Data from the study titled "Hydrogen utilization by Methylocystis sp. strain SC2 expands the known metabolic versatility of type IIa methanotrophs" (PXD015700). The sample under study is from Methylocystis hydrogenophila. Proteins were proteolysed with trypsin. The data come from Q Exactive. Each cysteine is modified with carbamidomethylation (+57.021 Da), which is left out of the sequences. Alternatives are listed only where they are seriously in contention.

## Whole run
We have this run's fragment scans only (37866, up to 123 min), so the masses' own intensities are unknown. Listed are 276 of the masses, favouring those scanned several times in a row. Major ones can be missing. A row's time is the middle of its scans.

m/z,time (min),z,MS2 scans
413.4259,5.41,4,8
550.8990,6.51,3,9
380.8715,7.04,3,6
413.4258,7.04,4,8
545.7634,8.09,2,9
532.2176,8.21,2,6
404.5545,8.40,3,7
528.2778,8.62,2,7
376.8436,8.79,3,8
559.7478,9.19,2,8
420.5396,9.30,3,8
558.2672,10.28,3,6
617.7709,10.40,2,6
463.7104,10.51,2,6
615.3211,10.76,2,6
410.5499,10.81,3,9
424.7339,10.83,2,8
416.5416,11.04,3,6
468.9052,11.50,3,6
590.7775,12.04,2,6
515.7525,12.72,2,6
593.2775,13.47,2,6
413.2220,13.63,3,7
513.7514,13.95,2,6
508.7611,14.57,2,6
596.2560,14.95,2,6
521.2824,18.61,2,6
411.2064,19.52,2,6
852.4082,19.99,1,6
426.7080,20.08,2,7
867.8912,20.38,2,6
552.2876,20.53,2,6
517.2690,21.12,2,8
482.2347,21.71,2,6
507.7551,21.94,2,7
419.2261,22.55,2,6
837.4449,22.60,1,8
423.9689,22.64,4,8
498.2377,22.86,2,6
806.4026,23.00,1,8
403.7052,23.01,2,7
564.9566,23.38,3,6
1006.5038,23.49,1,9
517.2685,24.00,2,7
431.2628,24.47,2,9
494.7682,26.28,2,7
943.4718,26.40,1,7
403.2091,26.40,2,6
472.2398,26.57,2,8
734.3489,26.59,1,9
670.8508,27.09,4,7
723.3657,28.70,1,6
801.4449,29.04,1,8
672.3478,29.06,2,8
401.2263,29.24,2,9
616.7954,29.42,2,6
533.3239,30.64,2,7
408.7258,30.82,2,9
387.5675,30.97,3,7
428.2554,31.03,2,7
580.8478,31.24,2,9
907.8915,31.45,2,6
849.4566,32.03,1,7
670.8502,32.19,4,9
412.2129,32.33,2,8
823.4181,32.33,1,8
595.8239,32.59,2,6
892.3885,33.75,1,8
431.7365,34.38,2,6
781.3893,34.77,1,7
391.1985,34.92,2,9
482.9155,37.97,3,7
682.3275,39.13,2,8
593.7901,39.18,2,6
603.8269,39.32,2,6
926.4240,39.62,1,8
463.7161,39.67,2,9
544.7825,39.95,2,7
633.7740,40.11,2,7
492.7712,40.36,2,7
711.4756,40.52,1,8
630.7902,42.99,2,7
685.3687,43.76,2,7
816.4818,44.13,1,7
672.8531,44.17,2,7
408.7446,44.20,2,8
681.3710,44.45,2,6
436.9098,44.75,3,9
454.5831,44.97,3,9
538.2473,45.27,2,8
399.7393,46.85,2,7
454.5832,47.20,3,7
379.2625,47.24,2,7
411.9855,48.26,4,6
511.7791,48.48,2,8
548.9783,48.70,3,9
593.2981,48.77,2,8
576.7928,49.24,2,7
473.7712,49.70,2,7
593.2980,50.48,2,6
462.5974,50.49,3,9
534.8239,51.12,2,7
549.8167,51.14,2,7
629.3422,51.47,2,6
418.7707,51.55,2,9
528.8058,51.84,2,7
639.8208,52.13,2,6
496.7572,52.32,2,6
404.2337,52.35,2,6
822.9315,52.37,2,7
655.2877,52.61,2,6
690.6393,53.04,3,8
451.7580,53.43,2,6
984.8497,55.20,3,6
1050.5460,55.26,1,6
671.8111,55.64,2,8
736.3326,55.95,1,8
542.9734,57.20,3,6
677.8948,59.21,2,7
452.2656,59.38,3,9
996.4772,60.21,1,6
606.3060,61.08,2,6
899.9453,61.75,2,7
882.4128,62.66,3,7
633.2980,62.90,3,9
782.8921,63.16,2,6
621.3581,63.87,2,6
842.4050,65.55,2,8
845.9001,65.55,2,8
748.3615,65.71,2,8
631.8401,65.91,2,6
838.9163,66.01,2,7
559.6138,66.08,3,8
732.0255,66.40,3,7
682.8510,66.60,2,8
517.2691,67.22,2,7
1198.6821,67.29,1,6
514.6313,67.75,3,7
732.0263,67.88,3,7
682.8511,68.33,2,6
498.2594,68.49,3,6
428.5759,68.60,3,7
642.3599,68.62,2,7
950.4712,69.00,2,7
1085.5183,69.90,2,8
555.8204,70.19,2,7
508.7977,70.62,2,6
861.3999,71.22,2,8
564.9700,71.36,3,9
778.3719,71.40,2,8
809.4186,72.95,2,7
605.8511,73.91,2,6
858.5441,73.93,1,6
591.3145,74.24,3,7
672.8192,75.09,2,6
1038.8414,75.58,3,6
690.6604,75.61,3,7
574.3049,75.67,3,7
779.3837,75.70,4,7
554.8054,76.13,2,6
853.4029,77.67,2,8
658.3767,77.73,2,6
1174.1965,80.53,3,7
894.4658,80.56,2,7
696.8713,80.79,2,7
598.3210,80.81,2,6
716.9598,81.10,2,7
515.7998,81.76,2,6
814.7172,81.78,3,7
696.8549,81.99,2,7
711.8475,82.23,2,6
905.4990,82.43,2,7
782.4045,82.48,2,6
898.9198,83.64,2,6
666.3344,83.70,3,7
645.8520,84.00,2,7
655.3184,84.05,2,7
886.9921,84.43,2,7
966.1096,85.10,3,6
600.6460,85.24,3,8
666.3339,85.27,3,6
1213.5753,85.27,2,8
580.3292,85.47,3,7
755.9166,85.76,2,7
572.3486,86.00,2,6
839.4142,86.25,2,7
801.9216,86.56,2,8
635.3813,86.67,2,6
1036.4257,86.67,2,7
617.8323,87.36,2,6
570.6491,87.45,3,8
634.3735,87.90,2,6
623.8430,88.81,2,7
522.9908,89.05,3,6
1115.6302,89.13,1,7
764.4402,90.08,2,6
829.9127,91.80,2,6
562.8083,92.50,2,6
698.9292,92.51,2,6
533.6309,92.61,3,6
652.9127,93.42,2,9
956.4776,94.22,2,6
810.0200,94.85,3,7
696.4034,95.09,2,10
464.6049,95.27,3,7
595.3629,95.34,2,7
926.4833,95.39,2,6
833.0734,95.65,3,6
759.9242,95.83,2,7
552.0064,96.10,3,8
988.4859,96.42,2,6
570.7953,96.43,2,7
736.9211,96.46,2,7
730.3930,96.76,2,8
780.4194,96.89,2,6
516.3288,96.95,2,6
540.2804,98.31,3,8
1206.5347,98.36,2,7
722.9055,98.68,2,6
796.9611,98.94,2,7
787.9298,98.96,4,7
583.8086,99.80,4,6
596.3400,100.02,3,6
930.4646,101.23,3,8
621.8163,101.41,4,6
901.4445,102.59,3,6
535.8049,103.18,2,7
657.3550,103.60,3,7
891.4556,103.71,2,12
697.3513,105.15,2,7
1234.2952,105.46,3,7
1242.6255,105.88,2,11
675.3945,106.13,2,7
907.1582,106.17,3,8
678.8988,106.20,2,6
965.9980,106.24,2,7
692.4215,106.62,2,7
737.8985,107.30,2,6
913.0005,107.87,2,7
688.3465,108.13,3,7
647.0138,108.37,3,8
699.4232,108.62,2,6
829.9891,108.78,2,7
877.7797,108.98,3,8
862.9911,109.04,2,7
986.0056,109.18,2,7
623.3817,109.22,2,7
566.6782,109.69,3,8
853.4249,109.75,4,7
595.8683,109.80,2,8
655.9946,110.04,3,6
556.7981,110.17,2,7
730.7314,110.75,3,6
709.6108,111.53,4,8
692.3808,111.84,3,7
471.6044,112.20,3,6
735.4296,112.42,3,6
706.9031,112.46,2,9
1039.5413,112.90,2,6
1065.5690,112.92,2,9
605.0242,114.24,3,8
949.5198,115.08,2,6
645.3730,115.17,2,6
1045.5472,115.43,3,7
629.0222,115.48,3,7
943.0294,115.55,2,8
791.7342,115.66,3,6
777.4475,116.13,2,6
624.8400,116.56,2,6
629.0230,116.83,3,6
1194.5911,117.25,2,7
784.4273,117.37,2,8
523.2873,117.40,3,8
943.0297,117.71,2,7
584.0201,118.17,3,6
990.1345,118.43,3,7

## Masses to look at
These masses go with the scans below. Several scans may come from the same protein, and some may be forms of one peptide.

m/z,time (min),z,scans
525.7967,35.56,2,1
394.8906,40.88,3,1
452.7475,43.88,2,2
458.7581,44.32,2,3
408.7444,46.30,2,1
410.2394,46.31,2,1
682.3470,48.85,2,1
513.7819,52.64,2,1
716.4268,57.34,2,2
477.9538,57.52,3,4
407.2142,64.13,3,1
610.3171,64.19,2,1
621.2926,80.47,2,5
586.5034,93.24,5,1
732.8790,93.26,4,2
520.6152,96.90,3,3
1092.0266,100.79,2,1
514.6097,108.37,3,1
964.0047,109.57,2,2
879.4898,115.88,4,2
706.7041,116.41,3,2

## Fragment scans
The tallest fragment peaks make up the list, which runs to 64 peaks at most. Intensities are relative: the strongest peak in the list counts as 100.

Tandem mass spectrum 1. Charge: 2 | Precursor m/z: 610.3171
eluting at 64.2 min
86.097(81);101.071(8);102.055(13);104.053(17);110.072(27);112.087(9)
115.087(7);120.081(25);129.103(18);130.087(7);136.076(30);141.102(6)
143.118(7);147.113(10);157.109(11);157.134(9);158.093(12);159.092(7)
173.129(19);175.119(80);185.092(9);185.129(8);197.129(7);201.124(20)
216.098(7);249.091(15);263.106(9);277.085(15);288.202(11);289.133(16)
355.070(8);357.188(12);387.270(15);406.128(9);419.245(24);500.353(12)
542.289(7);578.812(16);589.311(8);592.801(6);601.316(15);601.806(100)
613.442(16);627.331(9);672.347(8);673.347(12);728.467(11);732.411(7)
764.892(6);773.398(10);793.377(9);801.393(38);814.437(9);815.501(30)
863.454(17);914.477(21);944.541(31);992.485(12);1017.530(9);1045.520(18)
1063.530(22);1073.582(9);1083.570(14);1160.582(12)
Potential peptides:
1) RAEMLAELMR: 0.99
Protein: UDP-N-acetylmuramate--L-alanine ligase (murC, A0ABX6EK46, Methylocystis rosea)
Fragment matches: [(86.097, "immonium L/I"), (102.055, "immonium E"), (104.053, "immonium M"), (112.087, "immonium R-NH3"), (157.109, "y1-H2O"), (157.134, "int(LA-CO)"), (158.093, "y1-NH3"), (175.119, "y1"), (185.129, "int(LA)"), (289.133, "y2-NH3"), (357.188, "b3"), (419.245, "y3"), (601.316, "b5"), (601.806, "parent-NH3++"), (672.347, "b6"), (732.411, "y6"), (773.398, "a7"), (801.393, "b7"), (863.454, "y7"), (914.477, "b8"), (992.485, "y8"), (1017.530, "a9"), (1045.520, "b9"), (1063.530, "y9")]

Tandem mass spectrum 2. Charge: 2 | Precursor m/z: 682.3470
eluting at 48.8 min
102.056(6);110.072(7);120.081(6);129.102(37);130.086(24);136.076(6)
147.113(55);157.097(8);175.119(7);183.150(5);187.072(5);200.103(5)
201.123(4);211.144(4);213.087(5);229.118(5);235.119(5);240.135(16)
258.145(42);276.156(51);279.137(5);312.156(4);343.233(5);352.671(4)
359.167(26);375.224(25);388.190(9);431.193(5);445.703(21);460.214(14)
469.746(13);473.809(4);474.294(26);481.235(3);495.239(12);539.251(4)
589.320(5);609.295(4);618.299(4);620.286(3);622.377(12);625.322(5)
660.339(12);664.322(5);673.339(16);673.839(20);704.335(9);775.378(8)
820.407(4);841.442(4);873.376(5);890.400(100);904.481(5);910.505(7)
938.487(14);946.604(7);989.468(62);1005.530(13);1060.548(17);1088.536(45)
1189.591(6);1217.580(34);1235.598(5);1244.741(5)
Potential peptides: unidentified

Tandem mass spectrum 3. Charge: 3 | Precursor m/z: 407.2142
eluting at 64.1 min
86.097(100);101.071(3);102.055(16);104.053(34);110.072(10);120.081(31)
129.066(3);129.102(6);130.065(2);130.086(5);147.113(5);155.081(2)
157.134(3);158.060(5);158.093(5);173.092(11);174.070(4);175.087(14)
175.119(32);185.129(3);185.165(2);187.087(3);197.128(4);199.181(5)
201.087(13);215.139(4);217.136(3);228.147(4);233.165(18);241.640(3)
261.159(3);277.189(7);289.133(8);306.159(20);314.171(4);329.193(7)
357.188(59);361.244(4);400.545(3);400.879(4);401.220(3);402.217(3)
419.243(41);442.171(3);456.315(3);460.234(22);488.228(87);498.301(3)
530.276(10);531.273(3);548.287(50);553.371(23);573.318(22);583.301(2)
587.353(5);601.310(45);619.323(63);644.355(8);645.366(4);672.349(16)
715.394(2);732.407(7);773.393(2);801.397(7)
Same neutral mass as scan 1, in a different charge state and at about the same time. The peaks in common include scan 1's b3, b5, b6, b7, y1, y3 and y6.
Potential peptides:
1) RAEMLAELMR: 0.99
Protein: UDP-N-acetylmuramate--L-alanine ligase (murC, A0ABX6EK46, Methylocystis rosea)
Fragment matches: [(86.097, "immonium L/I"), (102.055, "immonium E"), (104.053, "immonium M"), (157.134, "int(LA-CO)"), (158.093, "y1-NH3"), (173.092, "int(AE-CO)"), (175.119, "y1"), (185.129, "int(LA)"), (201.087, "int(AE)"), (228.147, "b2"), (289.133, "y2-NH3"), (306.159, "y2"), (314.171, "int(LAE)"), (329.193, "a3"), (357.188, "b3"), (402.217, "y3-NH3"), (419.243, "y3"), (460.234, "a4"), (488.228, "b4"), (530.276, "y4-H2O"), (548.287, "y4"), (573.318, "a5"), (583.301, "b5-H2O"), (601.310, "b5"), (619.323, "y5"), (644.355, "a6"), (672.349, "b6"), (732.407, "y6"), (773.393, "a7"), (801.397, "b7")]

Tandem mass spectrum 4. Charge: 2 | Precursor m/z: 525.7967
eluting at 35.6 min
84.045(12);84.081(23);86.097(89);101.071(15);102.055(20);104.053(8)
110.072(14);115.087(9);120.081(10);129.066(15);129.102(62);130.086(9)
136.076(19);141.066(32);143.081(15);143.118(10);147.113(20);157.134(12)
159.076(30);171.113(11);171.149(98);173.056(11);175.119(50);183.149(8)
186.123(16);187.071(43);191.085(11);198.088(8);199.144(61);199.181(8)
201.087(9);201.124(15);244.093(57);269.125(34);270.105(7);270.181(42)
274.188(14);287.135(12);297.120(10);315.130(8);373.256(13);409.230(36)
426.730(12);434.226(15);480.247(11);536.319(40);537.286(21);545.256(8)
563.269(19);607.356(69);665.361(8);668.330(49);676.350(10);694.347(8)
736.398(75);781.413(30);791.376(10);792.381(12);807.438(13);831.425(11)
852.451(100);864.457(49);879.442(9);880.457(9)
Potential peptides:
1) VVALMQPHR: 0.99
Protein: UDP-N-acetylmuramate--L-alanine ligase (murC, A0ABX6EK46, Methylocystis rosea)
Fragment matches: [(84.045, "immonium Q-NH3"), (86.097, "immonium L/I"), (101.071, "immonium Q"), (104.053, "immonium M"), (110.072, "immonium H"), (171.149, "a2"), (175.119, "y1"), (199.144, "b2"), (270.181, "b3"), (409.230, "y3"), (426.730, "y7++"), (537.286, "y4"), (668.330, "y5"), (781.413, "y6"), (852.451, "y7")]
Probably mixed in: ADGAEAYVVR/2 at m/z 525.76, with b2 187.071, b3 244.093, y2 274.188, b4 315.130, y3 373.256, y4 536.319, y5 607.356, y6 736.398, y7 807.438, y8 864.457

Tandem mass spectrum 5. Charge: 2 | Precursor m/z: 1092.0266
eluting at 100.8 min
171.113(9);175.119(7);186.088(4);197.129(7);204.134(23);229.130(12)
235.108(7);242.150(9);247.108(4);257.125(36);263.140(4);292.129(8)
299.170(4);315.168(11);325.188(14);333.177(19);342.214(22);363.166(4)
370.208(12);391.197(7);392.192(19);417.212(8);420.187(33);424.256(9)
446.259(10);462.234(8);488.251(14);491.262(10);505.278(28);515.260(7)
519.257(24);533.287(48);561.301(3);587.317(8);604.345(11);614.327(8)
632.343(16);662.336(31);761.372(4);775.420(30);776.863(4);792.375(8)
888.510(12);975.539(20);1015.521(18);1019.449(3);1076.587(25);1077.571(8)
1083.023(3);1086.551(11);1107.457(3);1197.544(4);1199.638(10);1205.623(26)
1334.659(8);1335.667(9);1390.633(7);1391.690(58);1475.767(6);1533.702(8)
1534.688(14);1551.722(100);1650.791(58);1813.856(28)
Potential peptides:
1) IGAGAYVCGEETSLLESLEGK: 0.99
Protein: NADH-quinone oxidoreductase subunit NuoF (F7D13_05520, A0ABX6EHB3, Methylocystis rosea)
Fragment matches: [(171.113, "b2"), (186.088, "int(GAG)"), (204.134, "y2"), (235.108, "int(AY)"), (242.150, "b3"), (257.125, "int(GAGA)"), (263.140, "int(YV)"), (292.129, "int(GAY)"), (299.170, "b4"), (315.168, "y3-H2O"), (333.177, "y3"), (342.214, "a5"), (363.166, "int(AGAY)"), (370.208, "b5"), (391.197, "int(GAYV)"), (446.259, "y4"), (515.260, "b6-H2O"), (533.287, "y5"), (604.345, "a7"), (614.327, "b7-H2O"), (632.343, "b7"), (662.336, "y6"), (775.420, "y7"), (792.375, "b8"), (888.510, "y8"), (975.539, "y9"), (1076.587, "y10"), (1083.023, "parent-H2O++"), (1107.457, "b11"), (1205.623, "y11"), (1334.659, "y12"), (1335.667, "y12 isotope"), (1390.633, "b14-H2O"), (1391.690, "y13"), (1533.702, "y14-H2O"), (1534.688, "y14-NH3"), (1551.722, "y14"), (1650.791, "b16"), (1813.856, "y16")]

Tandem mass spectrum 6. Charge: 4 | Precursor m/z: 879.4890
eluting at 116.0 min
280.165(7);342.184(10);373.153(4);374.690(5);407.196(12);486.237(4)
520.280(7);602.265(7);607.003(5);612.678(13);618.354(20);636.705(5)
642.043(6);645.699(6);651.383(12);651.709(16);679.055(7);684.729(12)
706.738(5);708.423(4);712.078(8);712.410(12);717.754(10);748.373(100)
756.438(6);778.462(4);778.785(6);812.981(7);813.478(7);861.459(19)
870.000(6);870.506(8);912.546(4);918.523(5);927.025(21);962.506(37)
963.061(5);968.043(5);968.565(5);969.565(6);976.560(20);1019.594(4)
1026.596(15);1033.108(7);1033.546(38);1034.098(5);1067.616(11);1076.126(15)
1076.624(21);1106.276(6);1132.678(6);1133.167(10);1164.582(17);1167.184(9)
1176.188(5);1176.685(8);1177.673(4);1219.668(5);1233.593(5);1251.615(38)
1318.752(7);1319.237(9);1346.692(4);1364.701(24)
Potential peptides:
1) AKPPLPAHVGLFGKPTVINNVLSMATIPMIMEK: 0.90
Protein: NADH-quinone oxidoreductase subunit NuoF (F7D13_05520, A0ABX6EHB3, Methylocystis rosea)
Fragment matches: [(280.165, "b3-NH3"), (342.184, "int(IPM)"), (374.690, "y6++"), (407.196, "y3"), (520.280, "y4"), (602.265, "int(PMIME)"), (684.729, "b20+++"), (717.754, "b21+++"), (748.373, "y6"), (861.459, "y7"), (912.546, "b18++"), (962.506, "y8"), (968.565, "b10"), (969.565, "b19++"), (1026.596, "b20++"), (1033.546, "y9"), (1067.616, "b21-NH3++"), (1076.126, "b21++"), (1076.624, "b21++ isotope"), (1132.678, "b22++"), (1164.582, "y10"), (1167.184, "b23-H2O++"), (1176.188, "b23++"), (1176.685, "b23++ isotope"), (1233.593, "y11-H2O"), (1251.615, "y11"), (1318.752, "b26-H2O++"), (1319.237, "b26-NH3++"), (1346.692, "y12-H2O"), (1364.701, "y12")]

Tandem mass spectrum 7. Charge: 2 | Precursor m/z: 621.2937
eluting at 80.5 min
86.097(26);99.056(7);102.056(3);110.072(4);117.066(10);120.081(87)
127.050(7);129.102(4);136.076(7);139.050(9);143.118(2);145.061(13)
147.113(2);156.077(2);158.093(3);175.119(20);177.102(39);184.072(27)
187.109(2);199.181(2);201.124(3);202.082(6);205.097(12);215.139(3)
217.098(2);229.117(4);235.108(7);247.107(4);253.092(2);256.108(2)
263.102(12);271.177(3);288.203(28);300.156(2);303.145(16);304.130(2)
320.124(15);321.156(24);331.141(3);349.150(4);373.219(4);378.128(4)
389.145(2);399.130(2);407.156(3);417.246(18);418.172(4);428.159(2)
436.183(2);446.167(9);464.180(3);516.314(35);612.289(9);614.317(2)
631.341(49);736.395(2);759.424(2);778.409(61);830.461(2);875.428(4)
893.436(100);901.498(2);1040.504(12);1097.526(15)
Potential peptides:
1) GSGFDFDVELR: 0.99
Protein: NADH-quinone oxidoreductase subunit NuoF (F7D13_05520, A0ABX6EHB3, Methylocystis rosea)
Fragment matches: [(86.097, "immonium L/I"), (102.056, "immonium E"), (117.066, "a2"), (120.081, "immonium F"), (127.050, "b2-H2O"), (145.061, "b2"), (158.093, "y1-NH3"), (175.119, "y1"), (177.102, "int(GF-CO)"), (184.072, "b3-H2O"), (201.124, "int(VE-CO)"), (202.082, "b3"), (205.097, "int(GF)"), (229.117, "int(VE)"), (235.108, "int(FD-CO)"), (263.102, "int(FD)"), (271.177, "y2-NH3"), (288.203, "y2"), (320.124, "int(GFD)"), (321.156, "a4"), (331.141, "b4-H2O"), (349.150, "b4"), (378.128, "int(DFD)"), (407.156, "int(SGFD)"), (417.246, "y3"), (436.183, "a5"), (446.167, "b5-H2O"), (464.180, "b5"), (516.314, "y4"), (612.289, "parent-H2O++"), (614.317, "y5-NH3"), (631.341, "y5"), (778.409, "y6"), (875.428, "y7-H2O"), (893.436, "y7"), (1040.504, "y8"), (1097.526, "y9")]

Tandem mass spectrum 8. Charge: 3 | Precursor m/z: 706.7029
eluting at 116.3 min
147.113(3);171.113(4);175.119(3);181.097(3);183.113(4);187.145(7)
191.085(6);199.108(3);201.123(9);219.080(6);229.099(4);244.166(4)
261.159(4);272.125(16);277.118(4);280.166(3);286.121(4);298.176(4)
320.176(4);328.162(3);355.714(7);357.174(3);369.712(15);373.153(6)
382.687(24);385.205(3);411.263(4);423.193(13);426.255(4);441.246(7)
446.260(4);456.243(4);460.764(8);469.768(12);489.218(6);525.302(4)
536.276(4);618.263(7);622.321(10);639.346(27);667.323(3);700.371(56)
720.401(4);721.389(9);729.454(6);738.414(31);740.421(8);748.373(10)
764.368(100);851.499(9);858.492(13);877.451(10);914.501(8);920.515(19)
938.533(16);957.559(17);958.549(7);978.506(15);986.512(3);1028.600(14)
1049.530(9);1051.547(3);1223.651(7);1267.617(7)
Potential peptides:
1) PTVINNVLSMATIPMIM(ox)EK: 0.99
Protein: NADH-quinone oxidoreductase subunit NuoF (F7D13_05520, A0ABX6EHB3, Methylocystis rosea)
Fragment matches: [(147.113, "y1"), (171.113, "a2"), (181.097, "b2-H2O"), (183.113, "int(TV-H2O)"), (191.085, "int(SM-CO)"), (199.108, "b2"), (201.123, "int(TV)"), (219.080, "int(SM)"), (229.099, "int(PM)"), (280.166, "b3-H2O"), (298.176, "b3"), (328.162, "int(NNV)"), (382.687, "y6++"), (411.263, "b4"), (423.193, "y3"), (441.246, "int(VINN)"), (489.218, "int(PMIM(ox))"), (525.302, "b5"), (536.276, "y4"), (618.263, "int(PMIM(ox)E)"), (622.321, "b6-NH3"), (639.346, "b6"), (700.371, "y6-CH4SO"), (720.401, "b7-H2O"), (721.389, "b7-NH3"), (738.414, "b7"), (764.368, "y6"), (851.499, "b8"), (877.451, "y7"), (914.501, "y8-CH4SO"), (920.515, "b9-H2O"), (938.533, "b9"), (978.506, "y8"), (1049.530, "y9"), (1223.651, "b12-H2O"), (1267.617, "y11")]

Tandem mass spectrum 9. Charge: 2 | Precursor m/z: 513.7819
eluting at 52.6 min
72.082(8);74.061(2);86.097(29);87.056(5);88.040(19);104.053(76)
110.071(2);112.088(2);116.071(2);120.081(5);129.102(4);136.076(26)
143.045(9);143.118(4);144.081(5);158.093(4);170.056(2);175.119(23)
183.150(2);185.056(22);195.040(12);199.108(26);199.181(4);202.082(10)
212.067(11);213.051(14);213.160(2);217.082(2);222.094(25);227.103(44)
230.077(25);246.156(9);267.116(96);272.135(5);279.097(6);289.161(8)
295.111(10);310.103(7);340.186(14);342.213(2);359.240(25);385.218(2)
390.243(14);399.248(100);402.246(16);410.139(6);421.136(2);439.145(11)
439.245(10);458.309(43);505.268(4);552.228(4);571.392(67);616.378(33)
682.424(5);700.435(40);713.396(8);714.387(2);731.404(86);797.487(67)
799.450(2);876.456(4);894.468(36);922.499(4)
Potential peptides:
1) DNPELVLAR: 0.99
Protein: UDP-N-acetylmuramate--L-alanine ligase (murC, A0ABX6EK46, Methylocystis rosea)
Fragment matches: [(72.082, "immonium V"), (86.097, "immonium L/I"), (87.056, "immonium N"), (88.040, "a1"), (112.088, "immonium R-NH3"), (158.093, "y1-NH3"), (175.119, "y1"), (199.108, "int(PE-CO)"), (202.082, "a2"), (212.067, "b2-H2O"), (213.051, "b2-NH3"), (213.160, "int(LV)"), (227.103, "int(PE)"), (230.077, "b2"), (246.156, "y2"), (310.103, "b3-NH3"), (340.186, "int(PEL)"), (342.213, "y3-NH3"), (359.240, "y3"), (390.243, "y7-H2O++"), (399.248, "y7++"), (439.145, "b4-NH3"), (458.309, "y4"), (505.268, "parent-NH3++"), (552.228, "b5-NH3"), (571.392, "y5"), (682.424, "y6-H2O"), (700.435, "y6"), (797.487, "y7")]
Probably mixed in: MYDTLLNR/2 at m/z 513.26, with y2 289.161, b2 295.111, y3 402.246, b3 410.139, y5 616.378, y6 731.404, y7 894.468

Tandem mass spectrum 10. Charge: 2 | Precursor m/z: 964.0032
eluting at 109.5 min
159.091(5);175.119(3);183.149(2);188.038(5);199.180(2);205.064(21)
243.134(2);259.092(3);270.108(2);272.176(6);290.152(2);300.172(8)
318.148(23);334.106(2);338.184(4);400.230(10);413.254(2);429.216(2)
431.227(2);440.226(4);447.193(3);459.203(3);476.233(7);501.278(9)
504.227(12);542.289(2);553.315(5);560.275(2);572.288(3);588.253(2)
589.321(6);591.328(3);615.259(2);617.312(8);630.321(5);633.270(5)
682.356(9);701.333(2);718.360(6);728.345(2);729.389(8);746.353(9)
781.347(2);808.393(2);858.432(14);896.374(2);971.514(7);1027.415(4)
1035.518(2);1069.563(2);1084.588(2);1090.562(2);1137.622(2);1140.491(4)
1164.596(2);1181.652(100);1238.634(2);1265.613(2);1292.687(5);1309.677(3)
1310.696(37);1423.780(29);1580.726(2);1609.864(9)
Potential peptides:
1) GM(ox)LWLEPLIEVETPAGR: 0.99
Protein: NADH-quinone oxidoreductase subunit NuoF (F7D13_05520, A0ABX6EHB3, Methylocystis rosea)
Fragment matches: [(159.091, "immonium W"), (175.119, "y1"), (205.064, "b2"), (243.134, "int(LE)"), (272.176, "int(LW-CO)"), (290.152, "a3"), (300.172, "int(LW)"), (318.148, "b3"), (400.230, "y4"), (413.254, "int(LWL)"), (429.216, "int(WLE)"), (440.226, "b4-CH4SO"), (476.233, "a4"), (501.278, "y5"), (504.227, "b4"), (553.315, "b5-CH4SO"), (589.321, "a5"), (591.328, "y11++"), (617.312, "b5"), (630.321, "y6"), (682.356, "b6-CH4SO"), (718.360, "a6"), (728.345, "b6-H2O"), (729.389, "y7"), (746.353, "b6"), (858.432, "y8"), (971.514, "y9"), (1181.652, "y11"), (1292.687, "y12-H2O"), (1310.696, "y12"), (1423.780, "y13"), (1609.864, "y14")]

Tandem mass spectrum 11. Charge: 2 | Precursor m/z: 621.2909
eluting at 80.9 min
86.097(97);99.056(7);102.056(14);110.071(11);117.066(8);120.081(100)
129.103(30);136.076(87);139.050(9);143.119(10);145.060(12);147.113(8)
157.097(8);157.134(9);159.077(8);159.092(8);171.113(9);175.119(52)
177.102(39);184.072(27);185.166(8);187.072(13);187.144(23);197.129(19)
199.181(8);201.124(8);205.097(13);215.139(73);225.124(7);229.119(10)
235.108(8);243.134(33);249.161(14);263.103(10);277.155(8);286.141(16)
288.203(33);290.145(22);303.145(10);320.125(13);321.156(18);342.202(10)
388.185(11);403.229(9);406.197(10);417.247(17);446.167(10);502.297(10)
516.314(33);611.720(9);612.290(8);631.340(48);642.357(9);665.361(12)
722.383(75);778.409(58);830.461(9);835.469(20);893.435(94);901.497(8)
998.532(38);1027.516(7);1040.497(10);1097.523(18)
The same precursor as scan 7 and at about the same time. The peaks in common include scan 7's y2, y3, y4, y5, y6, y7, y8 and y9.
Potential peptides:
1) GSGFDFDVELR: 0.99
Protein: NADH-quinone oxidoreductase subunit NuoF (F7D13_05520, A0ABX6EHB3, Methylocystis rosea)
Fragment matches: [(86.097, "immonium L/I"), (102.056, "immonium E"), (117.066, "a2"), (120.081, "immonium F"), (145.060, "b2"), (175.119, "y1"), (177.102, "int(GF-CO)"), (184.072, "b3-H2O"), (201.124, "int(VE-CO)"), (205.097, "int(GF)"), (215.139, "int(EL-CO)"), (225.124, "int(EL-H2O)"), (229.119, "int(VE)"), (235.108, "int(FD-CO)"), (243.134, "int(EL)"), (263.103, "int(FD)"), (288.203, "y2"), (320.125, "int(GFD)"), (342.202, "int(VEL)"), (417.247, "y3"), (446.167, "b5-H2O"), (516.314, "y4"), (612.290, "parent-H2O++"), (631.340, "y5"), (778.409, "y6"), (893.435, "y7"), (1040.497, "y8"), (1097.523, "y9")]

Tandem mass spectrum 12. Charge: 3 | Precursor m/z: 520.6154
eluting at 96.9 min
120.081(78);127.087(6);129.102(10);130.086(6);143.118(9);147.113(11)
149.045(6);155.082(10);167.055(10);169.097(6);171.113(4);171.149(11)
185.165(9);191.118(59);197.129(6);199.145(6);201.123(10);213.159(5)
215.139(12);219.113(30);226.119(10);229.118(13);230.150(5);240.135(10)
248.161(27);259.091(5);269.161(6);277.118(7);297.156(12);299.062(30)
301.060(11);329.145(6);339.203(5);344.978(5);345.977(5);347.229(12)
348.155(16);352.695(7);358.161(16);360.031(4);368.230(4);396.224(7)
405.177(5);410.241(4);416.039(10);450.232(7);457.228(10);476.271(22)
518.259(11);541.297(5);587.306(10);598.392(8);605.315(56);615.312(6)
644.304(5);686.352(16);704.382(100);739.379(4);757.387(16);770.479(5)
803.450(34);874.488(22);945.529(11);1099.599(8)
Potential peptides:
1) AFEIGAPAVVEEVTK: 0.95
Protein: a variant or close relative of NADH-quinone oxidoreductase subunit NuoF (F7D13_05520, A0ABX6EHB3, Methylocystis rosea)
Fragment matches: [(120.081, "immonium F"), (129.102, "y1-H2O"), (130.086, "y1-NH3"), (143.118, "int(IG-CO)"), (147.113, "y1"), (169.097, "int(AP)"), (171.113, "int(IG)"), (171.149, "int(VV-CO)"), (191.118, "a2"), (199.145, "int(VV)"), (201.123, "int(VT)"), (219.113, "b2"), (226.119, "int(GAP)"), (229.118, "int(VE)"), (230.150, "y2-H2O"), (240.135, "int(APA)"), (248.161, "y2"), (259.091, "int(EE)"), (277.118, "int(FE)"), (297.156, "int(GAPA)"), (339.203, "int(IGAP)"), (347.229, "y3"), (348.155, "b3"), (352.695, "y6++"), (358.161, "int(VEE)"), (457.228, "int(VVEE)"), (476.271, "y4"), (518.259, "b5"), (541.297, "y11-H2O++"), (587.306, "y5-H2O"), (605.315, "y5"), (686.352, "b7"), (704.382, "y6"), (739.379, "b8-H2O"), (757.387, "b8"), (803.450, "y7"), (874.488, "y8"), (1099.599, "y11")]

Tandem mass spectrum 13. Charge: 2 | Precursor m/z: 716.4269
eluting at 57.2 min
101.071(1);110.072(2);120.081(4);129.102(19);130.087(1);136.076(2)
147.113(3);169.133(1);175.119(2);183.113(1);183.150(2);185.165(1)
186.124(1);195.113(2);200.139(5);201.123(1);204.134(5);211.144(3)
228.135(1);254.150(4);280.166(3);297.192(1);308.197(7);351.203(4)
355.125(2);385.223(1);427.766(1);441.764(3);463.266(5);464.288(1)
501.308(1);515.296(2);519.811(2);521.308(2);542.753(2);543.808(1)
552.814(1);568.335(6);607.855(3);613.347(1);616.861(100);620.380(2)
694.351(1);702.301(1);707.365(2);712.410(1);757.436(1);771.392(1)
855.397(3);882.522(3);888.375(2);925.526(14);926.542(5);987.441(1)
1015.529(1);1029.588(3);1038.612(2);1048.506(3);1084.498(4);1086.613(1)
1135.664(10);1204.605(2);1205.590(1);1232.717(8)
Potential peptides:
1) AKPPLPAHVGLFGK: 0.99
Protein: NADH-quinone oxidoreductase subunit NuoF (F7D13_05520, A0ABX6EHB3, Methylocystis rosea)
Fragment matches: [(110.072, "immonium H"), (120.081, "immonium F"), (129.102, "y1-H2O"), (130.087, "y1-NH3"), (147.113, "y1"), (183.113, "b2-NH3"), (183.150, "int(PL-CO)"), (186.124, "y2-H2O"), (195.113, "int(PP)"), (200.139, "b2"), (204.134, "y2"), (211.144, "int(PL)"), (280.166, "b3-NH3"), (297.192, "b3"), (308.197, "int(PPL)"), (351.203, "y3"), (463.266, "y9++"), (464.288, "y4"), (519.811, "y10++"), (521.308, "y5"), (568.335, "y11++"), (613.347, "int(PPLPAH)"), (616.861, "y12++"), (620.380, "y6"), (757.436, "y7"), (925.526, "y9"), (1038.612, "y10"), (1135.664, "y11"), (1232.717, "y12")]

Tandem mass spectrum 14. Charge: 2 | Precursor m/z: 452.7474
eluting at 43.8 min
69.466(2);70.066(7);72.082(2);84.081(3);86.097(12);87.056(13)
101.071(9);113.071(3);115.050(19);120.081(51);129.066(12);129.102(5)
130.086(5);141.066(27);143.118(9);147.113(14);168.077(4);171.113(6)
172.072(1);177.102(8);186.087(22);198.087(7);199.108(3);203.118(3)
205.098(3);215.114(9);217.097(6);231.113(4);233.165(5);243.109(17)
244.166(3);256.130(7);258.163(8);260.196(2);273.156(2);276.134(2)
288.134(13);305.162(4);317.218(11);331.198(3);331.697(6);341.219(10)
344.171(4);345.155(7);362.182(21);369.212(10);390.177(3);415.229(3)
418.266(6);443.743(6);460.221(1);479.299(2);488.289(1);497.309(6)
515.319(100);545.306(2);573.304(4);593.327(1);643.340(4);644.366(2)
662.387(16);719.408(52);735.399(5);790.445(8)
Potential peptides:
1) GGAGFPTGIK: 0.99
Protein: NADH-quinone oxidoreductase subunit NuoF (F7D13_05520, A0ABX6EHB3, Methylocystis rosea)
Fragment matches: [(70.066, "immonium P"), (84.081, "immonium K-NH3"), (86.097, "immonium L/I"), (87.056, "a2"), (101.071, "int(GA-CO)"), (115.050, "b2"), (120.081, "immonium F"), (129.066, "int(GA)"), (129.102, "y1-H2O"), (130.086, "y1-NH3"), (143.118, "int(GI-CO)"), (147.113, "y1"), (168.077, "b3-H2O"), (171.113, "int(GI)"), (177.102, "int(GF-CO)"), (186.087, "b3"), (199.108, "int(PT)"), (205.098, "int(GF)"), (215.114, "a4"), (243.109, "b4"), (256.130, "int(PTG)"), (258.163, "y5++"), (260.196, "y2"), (276.134, "int(AGF)"), (317.218, "y3"), (331.697, "y6++"), (362.182, "a5"), (369.212, "int(PTGI)"), (390.177, "b5"), (415.229, "y9-H2O++"), (418.266, "y4"), (443.743, "parent-H2O++"), (497.309, "y5-H2O"), (515.319, "y5"), (662.387, "y6"), (719.408, "y7"), (790.445, "y8")]

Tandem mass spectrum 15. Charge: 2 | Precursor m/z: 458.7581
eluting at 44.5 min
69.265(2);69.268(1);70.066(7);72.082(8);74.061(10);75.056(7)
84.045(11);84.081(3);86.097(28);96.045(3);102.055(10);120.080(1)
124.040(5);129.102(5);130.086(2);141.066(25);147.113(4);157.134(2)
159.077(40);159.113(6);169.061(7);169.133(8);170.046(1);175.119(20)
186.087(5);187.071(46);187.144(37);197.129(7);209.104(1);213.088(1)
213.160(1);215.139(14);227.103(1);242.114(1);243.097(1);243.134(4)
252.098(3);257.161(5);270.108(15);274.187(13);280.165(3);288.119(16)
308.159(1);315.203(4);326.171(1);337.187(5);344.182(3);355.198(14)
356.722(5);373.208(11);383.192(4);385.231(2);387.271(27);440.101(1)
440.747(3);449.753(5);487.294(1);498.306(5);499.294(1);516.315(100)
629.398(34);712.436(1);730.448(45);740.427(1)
Potential peptides:
1) GETIEIVR: 0.99
Protein: NADH-quinone oxidoreductase subunit NuoF (F7D13_05520, A0ABX6EHB3, Methylocystis rosea)
Fragment matches: [(72.082, "immonium V"), (74.061, "immonium T"), (84.045, "immonium E-H2O"), (86.097, "immonium L/I"), (102.055, "immonium E"), (159.077, "a2"), (169.061, "b2-H2O"), (175.119, "y1"), (187.071, "b2"), (187.144, "int(TI-CO)"), (197.129, "int(TI-H2O)"), (213.160, "int(IV)"), (215.139, "int(TI)"), (243.134, "int(IE)"), (257.161, "y2-NH3"), (270.108, "b3-H2O"), (274.187, "y2"), (288.119, "b3"), (315.203, "y5++"), (326.171, "int(ETI-H2O)"), (344.182, "int(ETI)"), (356.722, "y6-H2O++"), (383.192, "b4-H2O"), (387.271, "y3"), (449.753, "parent-H2O++"), (498.306, "y4-H2O"), (516.315, "y4"), (629.398, "y5"), (712.436, "y6-H2O"), (730.448, "y6")]

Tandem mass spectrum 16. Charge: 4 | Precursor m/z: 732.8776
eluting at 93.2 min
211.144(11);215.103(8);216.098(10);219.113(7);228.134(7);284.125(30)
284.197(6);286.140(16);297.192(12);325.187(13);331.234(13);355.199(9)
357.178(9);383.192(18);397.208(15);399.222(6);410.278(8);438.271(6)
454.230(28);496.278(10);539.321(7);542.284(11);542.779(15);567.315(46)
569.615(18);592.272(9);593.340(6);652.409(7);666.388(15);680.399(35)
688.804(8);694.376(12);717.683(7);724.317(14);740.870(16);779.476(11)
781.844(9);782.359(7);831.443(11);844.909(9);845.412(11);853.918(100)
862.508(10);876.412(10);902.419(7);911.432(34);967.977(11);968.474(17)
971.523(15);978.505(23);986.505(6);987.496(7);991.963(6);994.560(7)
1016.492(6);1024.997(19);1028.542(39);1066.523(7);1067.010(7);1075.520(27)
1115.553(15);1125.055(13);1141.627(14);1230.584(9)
Potential peptides:
1) LPADVAIVTNIDPEHLDHFHTFDAIK: 0.99
Protein: UDP-N-acetylmuramate--L-alanine ligase (murC, A0ABX6EK46, Methylocystis rosea)
Fragment matches: [(211.144, "b2"), (215.103, "int(DV)"), (216.098, "int(TN)"), (228.134, "int(NI)"), (284.125, "int(PAD)"), (284.197, "int(VAI)"), (286.140, "int(ADV)"), (331.234, "y3"), (357.178, "int(ADVA)"), (383.192, "int(PADV)"), (397.208, "b4"), (399.222, "int(DVAI)"), (454.230, "int(PADVA)"), (496.278, "b5"), (539.321, "a6"), (567.315, "b6"), (569.615, "y14+++"), (592.272, "int(PEHLD)"), (652.409, "a7"), (680.399, "b7"), (694.376, "y6"), (740.870, "y12++"), (831.443, "y7"), (844.909, "y14-H2O++"), (845.412, "y14-NH3++"), (853.918, "y14++"), (862.508, "b9-H2O"), (902.419, "y15-H2O++"), (911.432, "y15++"), (967.977, "y16++"), (968.474, "y16++ isotope"), (978.505, "y8"), (994.560, "b10"), (1016.492, "y17-NH3++"), (1024.997, "y17++"), (1066.523, "y18-H2O++"), (1067.010, "y18-NH3++"), (1075.520, "y18++"), (1125.055, "y19++"), (1230.584, "y10")]

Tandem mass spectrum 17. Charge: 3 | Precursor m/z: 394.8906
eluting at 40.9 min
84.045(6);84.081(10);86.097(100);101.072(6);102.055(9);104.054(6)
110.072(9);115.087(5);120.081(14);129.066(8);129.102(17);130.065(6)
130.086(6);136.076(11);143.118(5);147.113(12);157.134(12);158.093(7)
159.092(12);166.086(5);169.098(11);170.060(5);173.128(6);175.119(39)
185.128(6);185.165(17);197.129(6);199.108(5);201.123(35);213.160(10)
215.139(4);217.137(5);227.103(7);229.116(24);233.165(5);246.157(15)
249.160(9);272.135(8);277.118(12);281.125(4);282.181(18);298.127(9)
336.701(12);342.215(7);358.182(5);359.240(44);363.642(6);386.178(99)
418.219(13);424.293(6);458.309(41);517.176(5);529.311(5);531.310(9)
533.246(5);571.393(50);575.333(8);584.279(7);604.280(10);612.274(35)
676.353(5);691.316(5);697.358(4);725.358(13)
Relative to scan 9, this peptide measures about 156.10 Da heavier. Shared peaks include that scan's y1, y2, y3, y4 and y5. Moved by the same mass: scan 9's b2 to 386.178 (b3 here).
Potential peptides:
1) RDNPELVLAR: 0.99
Protein: UDP-N-acetylmuramate--L-alanine ligase (murC, A0ABX6EK46, Methylocystis rosea)
Fragment matches: [(84.045, "immonium E-H2O"), (86.097, "immonium L/I"), (102.055, "immonium E"), (157.134, "int(LA-CO)"), (158.093, "y1-NH3"), (175.119, "y1"), (185.128, "int(LA)"), (185.165, "int(LV-CO)"), (199.108, "int(PE-CO)"), (213.160, "int(LV)"), (227.103, "int(PE)"), (246.157, "y2"), (272.135, "b2"), (298.127, "b5-NH3++"), (342.215, "y3-NH3"), (358.182, "a3"), (359.240, "y3"), (386.178, "b3"), (458.309, "y4"), (571.393, "y5"), (584.279, "a5"), (612.274, "b5"), (697.358, "a6"), (725.358, "b6")]

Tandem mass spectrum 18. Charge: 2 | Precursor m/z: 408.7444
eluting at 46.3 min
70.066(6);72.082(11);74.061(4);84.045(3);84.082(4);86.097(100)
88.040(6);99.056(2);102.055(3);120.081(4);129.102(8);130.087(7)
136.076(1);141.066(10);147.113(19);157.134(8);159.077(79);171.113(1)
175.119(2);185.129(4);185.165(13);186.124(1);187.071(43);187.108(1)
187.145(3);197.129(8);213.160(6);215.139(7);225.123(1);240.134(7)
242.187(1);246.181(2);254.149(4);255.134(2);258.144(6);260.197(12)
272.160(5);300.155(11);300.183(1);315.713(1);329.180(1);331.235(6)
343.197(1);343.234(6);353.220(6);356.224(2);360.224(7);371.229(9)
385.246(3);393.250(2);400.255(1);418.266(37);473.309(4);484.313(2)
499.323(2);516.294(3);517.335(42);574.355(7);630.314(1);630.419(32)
Potential peptides:
1) DALVSAIK: 0.99
Protein: UDP-N-acetylmuramate--L-alanine ligase (murC, A0ABX6EK46, Methylocystis rosea)
Fragment matches: [(72.082, "immonium V"), (84.082, "immonium K-NH3"), (86.097, "immonium L/I"), (88.040, "a1"), (129.102, "y1-H2O"), (130.087, "y1-NH3"), (147.113, "y1"), (157.134, "int(AL-CO)"), (159.077, "a2"), (185.129, "int(AL)"), (185.165, "int(LV-CO)"), (187.071, "b2"), (187.108, "int(VS)"), (213.160, "int(LV)"), (240.134, "int(VSA-H2O)"), (242.187, "y2-H2O"), (258.144, "int(VSA)"), (260.197, "y2"), (272.160, "a3"), (300.155, "b3"), (315.713, "y6++"), (331.235, "y3"), (371.229, "int(ALVS)"), (400.255, "y4-H2O"), (418.266, "y4"), (499.323, "y5-H2O"), (517.335, "y5"), (630.419, "y6")]

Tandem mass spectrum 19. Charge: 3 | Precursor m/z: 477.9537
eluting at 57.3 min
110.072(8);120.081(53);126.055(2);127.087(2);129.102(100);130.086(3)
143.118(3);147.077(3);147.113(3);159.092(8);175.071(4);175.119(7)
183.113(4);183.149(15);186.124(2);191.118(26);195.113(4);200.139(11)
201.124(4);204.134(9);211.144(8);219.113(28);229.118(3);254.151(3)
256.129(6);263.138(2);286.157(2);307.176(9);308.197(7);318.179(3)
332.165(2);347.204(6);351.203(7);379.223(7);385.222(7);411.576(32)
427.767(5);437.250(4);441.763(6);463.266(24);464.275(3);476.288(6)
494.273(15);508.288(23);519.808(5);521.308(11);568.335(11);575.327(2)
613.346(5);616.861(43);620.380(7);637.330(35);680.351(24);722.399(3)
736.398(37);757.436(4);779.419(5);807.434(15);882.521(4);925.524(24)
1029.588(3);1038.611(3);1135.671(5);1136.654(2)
Same neutral mass as scan 13, at another charge and at about the same time. Recurring here: that scan's y7, y9, y9++, y10, y10++, y11, y11++ and y12++.
Potential peptides:
1) AKPPLPAHVGLFGK: 0.99
Protein: NADH-quinone oxidoreductase subunit NuoF (F7D13_05520, A0ABX6EHB3, Methylocystis rosea)
Fragment matches: [(110.072, "immonium H"), (120.081, "immonium F"), (129.102, "y1-H2O"), (130.086, "y1-NH3"), (147.113, "y1"), (183.113, "b2-NH3"), (186.124, "y2-H2O"), (200.139, "b2"), (204.134, "y2"), (308.197, "int(PPL)"), (318.179, "int(GLF)"), (351.203, "y3"), (379.223, "y7++"), (411.576, "y12+++"), (463.266, "y9++"), (476.288, "int(PPLPA)"), (519.808, "y10++"), (521.308, "y5"), (568.335, "y11++"), (575.327, "int(PAHVGL)"), (613.346, "int(PPLPAH)"), (616.861, "y12++"), (620.380, "y6"), (757.436, "y7"), (925.524, "y9"), (1038.611, "y10"), (1135.671, "y11")]

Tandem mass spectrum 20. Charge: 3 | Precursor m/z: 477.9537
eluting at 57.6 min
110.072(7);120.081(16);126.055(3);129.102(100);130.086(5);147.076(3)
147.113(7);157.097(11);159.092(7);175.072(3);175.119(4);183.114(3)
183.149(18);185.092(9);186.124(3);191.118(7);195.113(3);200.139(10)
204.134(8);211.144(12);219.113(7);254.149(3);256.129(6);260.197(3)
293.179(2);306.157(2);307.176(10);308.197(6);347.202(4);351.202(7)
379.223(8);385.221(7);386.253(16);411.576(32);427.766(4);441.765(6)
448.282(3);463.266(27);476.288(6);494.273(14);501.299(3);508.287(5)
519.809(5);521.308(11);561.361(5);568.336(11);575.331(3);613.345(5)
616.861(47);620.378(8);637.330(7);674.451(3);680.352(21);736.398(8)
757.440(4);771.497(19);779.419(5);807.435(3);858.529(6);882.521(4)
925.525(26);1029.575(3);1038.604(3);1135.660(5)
Same precursor as scan 19 and at about the same time. Shared peaks include that scan's y9, y9++, y10, y10++, y11, y11++, y12++ and y12+++.
Potential peptides:
1) AKPPLPAHVGLFGK: 0.99
Protein: NADH-quinone oxidoreductase subunit NuoF (F7D13_05520, A0ABX6EHB3, Methylocystis rosea)
Fragment matches: [(110.072, "immonium H"), (120.081, "immonium F"), (129.102, "y1-H2O"), (130.086, "y1-NH3"), (147.113, "y1"), (183.114, "b2-NH3"), (186.124, "y2-H2O"), (200.139, "b2"), (204.134, "y2"), (306.157, "int(PAH)"), (308.197, "int(PPL)"), (351.202, "y3"), (379.223, "y7++"), (411.576, "y12+++"), (463.266, "y9++"), (476.288, "int(PPLPA)"), (519.809, "y10++"), (521.308, "y5"), (568.336, "y11++"), (575.331, "int(PAHVGL)"), (613.345, "int(PPLPAH)"), (616.861, "y12++"), (620.378, "y6"), (757.440, "y7"), (925.525, "y9"), (1038.604, "y10"), (1135.660, "y11")]

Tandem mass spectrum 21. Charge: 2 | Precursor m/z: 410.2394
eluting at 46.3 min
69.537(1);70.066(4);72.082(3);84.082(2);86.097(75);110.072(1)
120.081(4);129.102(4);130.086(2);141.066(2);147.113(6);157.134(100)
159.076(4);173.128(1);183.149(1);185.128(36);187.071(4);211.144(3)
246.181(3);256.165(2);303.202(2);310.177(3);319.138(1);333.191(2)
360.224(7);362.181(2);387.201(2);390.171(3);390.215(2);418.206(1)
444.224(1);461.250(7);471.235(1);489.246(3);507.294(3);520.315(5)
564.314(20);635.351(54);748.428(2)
Potential peptides:
1) ALAGFGGVK: 0.99
Protein: UDP-N-acetylmuramate--L-alanine ligase (murC, A0ABX6EK46, Methylocystis rosea)
Fragment matches: [(72.082, "immonium V"), (84.082, "immonium K-NH3"), (86.097, "immonium L/I"), (120.081, "immonium F"), (129.102, "y1-H2O"), (130.086, "y1-NH3"), (147.113, "y1"), (157.134, "a2"), (185.128, "b2"), (246.181, "y2"), (256.165, "b3"), (303.202, "y3"), (319.138, "int(GFGG)"), (360.224, "y4"), (507.294, "y5"), (564.314, "y6"), (635.351, "y7"), (748.428, "y8")]

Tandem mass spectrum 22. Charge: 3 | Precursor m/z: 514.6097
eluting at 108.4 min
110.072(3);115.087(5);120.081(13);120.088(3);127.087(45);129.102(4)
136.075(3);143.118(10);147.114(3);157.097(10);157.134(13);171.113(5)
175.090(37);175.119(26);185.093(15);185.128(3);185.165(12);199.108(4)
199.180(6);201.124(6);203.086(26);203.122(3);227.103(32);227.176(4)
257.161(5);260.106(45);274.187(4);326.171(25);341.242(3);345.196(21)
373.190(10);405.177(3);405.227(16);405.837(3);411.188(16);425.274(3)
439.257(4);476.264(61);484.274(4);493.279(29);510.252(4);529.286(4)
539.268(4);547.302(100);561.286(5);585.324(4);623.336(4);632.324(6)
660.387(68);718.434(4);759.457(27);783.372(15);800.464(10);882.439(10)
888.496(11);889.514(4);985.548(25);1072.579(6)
Potential peptides:
1) AMGLPSPEVLAAMVR: 0.99
Protein: UDP-N-acetylmuramate--L-alanine ligase (murC, A0ABX6EK46, Methylocystis rosea)
Fragment matches: [(143.118, "int(GL-CO)"), (157.097, "int(PS-CO)"), (157.134, "int(LA-CO)"), (171.113, "int(GL)"), (175.090, "a2"), (175.119, "y1"), (185.093, "int(PS)"), (185.128, "int(LA)"), (199.108, "int(PE-CO)"), (203.086, "b2"), (227.103, "int(PE)"), (257.161, "y2-NH3"), (260.106, "b3"), (274.187, "y2"), (326.171, "int(PEV)"), (345.196, "a4"), (373.190, "b4"), (405.227, "y3"), (411.188, "int(PSPE)"), (439.257, "int(PEVL)"), (476.264, "y4"), (484.274, "y9-H2O++"), (493.279, "y9++"), (510.252, "int(PSPEV)"), (539.268, "b6-H2O"), (547.302, "y5"), (585.324, "y11++"), (623.336, "int(PSPEVL)"), (660.387, "y6"), (759.457, "y7"), (783.372, "b8"), (882.439, "b9"), (888.496, "y8"), (985.548, "y9"), (1072.579, "y10")]

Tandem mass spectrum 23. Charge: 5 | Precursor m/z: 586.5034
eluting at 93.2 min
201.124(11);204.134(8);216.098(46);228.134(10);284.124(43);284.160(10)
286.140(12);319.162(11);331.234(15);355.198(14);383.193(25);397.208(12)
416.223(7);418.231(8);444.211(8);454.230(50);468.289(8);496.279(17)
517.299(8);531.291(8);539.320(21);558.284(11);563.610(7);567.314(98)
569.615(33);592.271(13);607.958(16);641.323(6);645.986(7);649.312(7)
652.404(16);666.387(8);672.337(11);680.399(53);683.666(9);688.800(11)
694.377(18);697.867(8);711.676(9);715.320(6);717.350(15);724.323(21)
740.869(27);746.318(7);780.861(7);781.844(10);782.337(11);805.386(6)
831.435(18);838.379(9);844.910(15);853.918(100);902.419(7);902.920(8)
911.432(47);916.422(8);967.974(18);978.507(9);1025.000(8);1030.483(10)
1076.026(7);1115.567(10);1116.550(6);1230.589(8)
Same neutral mass as scan 16, in a different charge state and at about the same time. Recurring here: scan 16's y8, y10, y12++, y14++, y14+++, y15++, y16++ and y17++.
Potential peptides:
1) LPADVAIVTNIDPEHLDHFHTFDAIK: 0.99
Protein: UDP-N-acetylmuramate--L-alanine ligase (murC, A0ABX6EK46, Methylocystis rosea)
Fragment matches: [(201.124, "int(VT)"), (216.098, "int(TN)"), (228.134, "int(NI)"), (284.124, "int(PAD)"), (286.140, "int(ADV)"), (331.234, "y3"), (383.193, "int(PADV)"), (397.208, "b4"), (416.223, "y7++"), (444.211, "int(TNID)"), (454.230, "int(PADVA)"), (496.279, "b5"), (539.320, "a6"), (558.284, "y9++"), (567.314, "b6"), (569.615, "y14+++"), (592.271, "int(PEHLD)"), (607.958, "y15+++"), (652.404, "a7"), (672.337, "y11++"), (680.399, "b7"), (683.666, "y17+++"), (694.377, "y6"), (717.350, "y18+++"), (740.869, "y12++"), (805.386, "y13++"), (831.435, "y7"), (844.910, "y14-H2O++"), (853.918, "y14++"), (902.419, "y15-H2O++"), (902.920, "y15-NH3++"), (911.432, "y15++"), (967.974, "y16++"), (978.507, "y8"), (1025.000, "y17++"), (1115.567, "y9"), (1116.550, "y19-NH3++"), (1230.589, "y10")]

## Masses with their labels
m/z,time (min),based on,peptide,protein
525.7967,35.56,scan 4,VVALMQPHR,murC
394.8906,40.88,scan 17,RDNPELVLAR,murC
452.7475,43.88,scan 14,GGAGFPTGIK,NADH-quinone oxidoreductase subunit NuoF (A0ABX6EHB3)
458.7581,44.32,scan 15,GETIEIVR,NADH-quinone oxidoreductase subunit NuoF (A0ABX6EHB3)
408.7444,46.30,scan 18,DALVSAIK,murC
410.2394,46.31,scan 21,ALAGFGGVK,murC
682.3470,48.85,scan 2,not assigned,-
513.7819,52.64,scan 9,DNPELVLAR,murC
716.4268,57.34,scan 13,AKPPLPAHVGLFGK,NADH-quinone oxidoreductase subunit NuoF (A0ABX6EHB3)
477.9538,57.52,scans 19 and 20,AKPPLPAHVGLFGK,NADH-quinone oxidoreductase subunit NuoF (A0ABX6EHB3)
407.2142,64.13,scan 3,RAEMLAELMR,murC
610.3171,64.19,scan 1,RAEMLAELMR,murC
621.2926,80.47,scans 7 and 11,GSGFDFDVELR,NADH-quinone oxidoreductase subunit NuoF (A0ABX6EHB3)
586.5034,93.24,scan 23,LPADVAIVTNIDPEHLDHFHTFDAIK,murC
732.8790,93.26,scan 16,LPADVAIVTNIDPEHLDHFHTFDAIK,murC
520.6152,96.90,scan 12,AFEIGAPAVVEEVTK,a variant or close relative of NADH-quinone oxidoreductase subunit NuoF (A0ABX6EHB3)
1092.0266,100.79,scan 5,IGAGAYVCGEETSLLESLEGK,NADH-quinone oxidoreductase subunit NuoF (A0ABX6EHB3)
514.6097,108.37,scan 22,AMGLPSPEVLAAMVR,murC
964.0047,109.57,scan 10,GM(ox)LWLEPLIEVETPAGR,NADH-quinone oxidoreductase subunit NuoF (A0ABX6EHB3)
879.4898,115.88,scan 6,AKPPLPAHVGLFGKPTVINNVLSMATIPMIMEK,NADH-quinone oxidoreductase subunit NuoF (A0ABX6EHB3)
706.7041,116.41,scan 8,PTVINNVLSMATIPMIM(ox)EK,NADH-quinone oxidoreductase subunit NuoF (A0ABX6EHB3)

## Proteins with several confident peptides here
- Scans 1, 3, 4, 9, 16, 17, 18, 21, 22 and 23: 8 peptides of UDP-N-acetylmuramate--L-alanine ligase (murC, A0ABX6EK46, Methylocystis rosea). These scans cover residues 78-87, 96-105, 173-198, 311-319, 359-367, 407-414 and 421-435 of its 468 residues.
- Scans 5, 6, 7, 8, 10, 11, 12, 13, 14, 15, 19 and 20: 9 peptides of NADH-quinone oxidoreductase subunit NuoF (F7D13_05520, A0ABX6EHB3, Methylocystis rosea) or of its close relatives.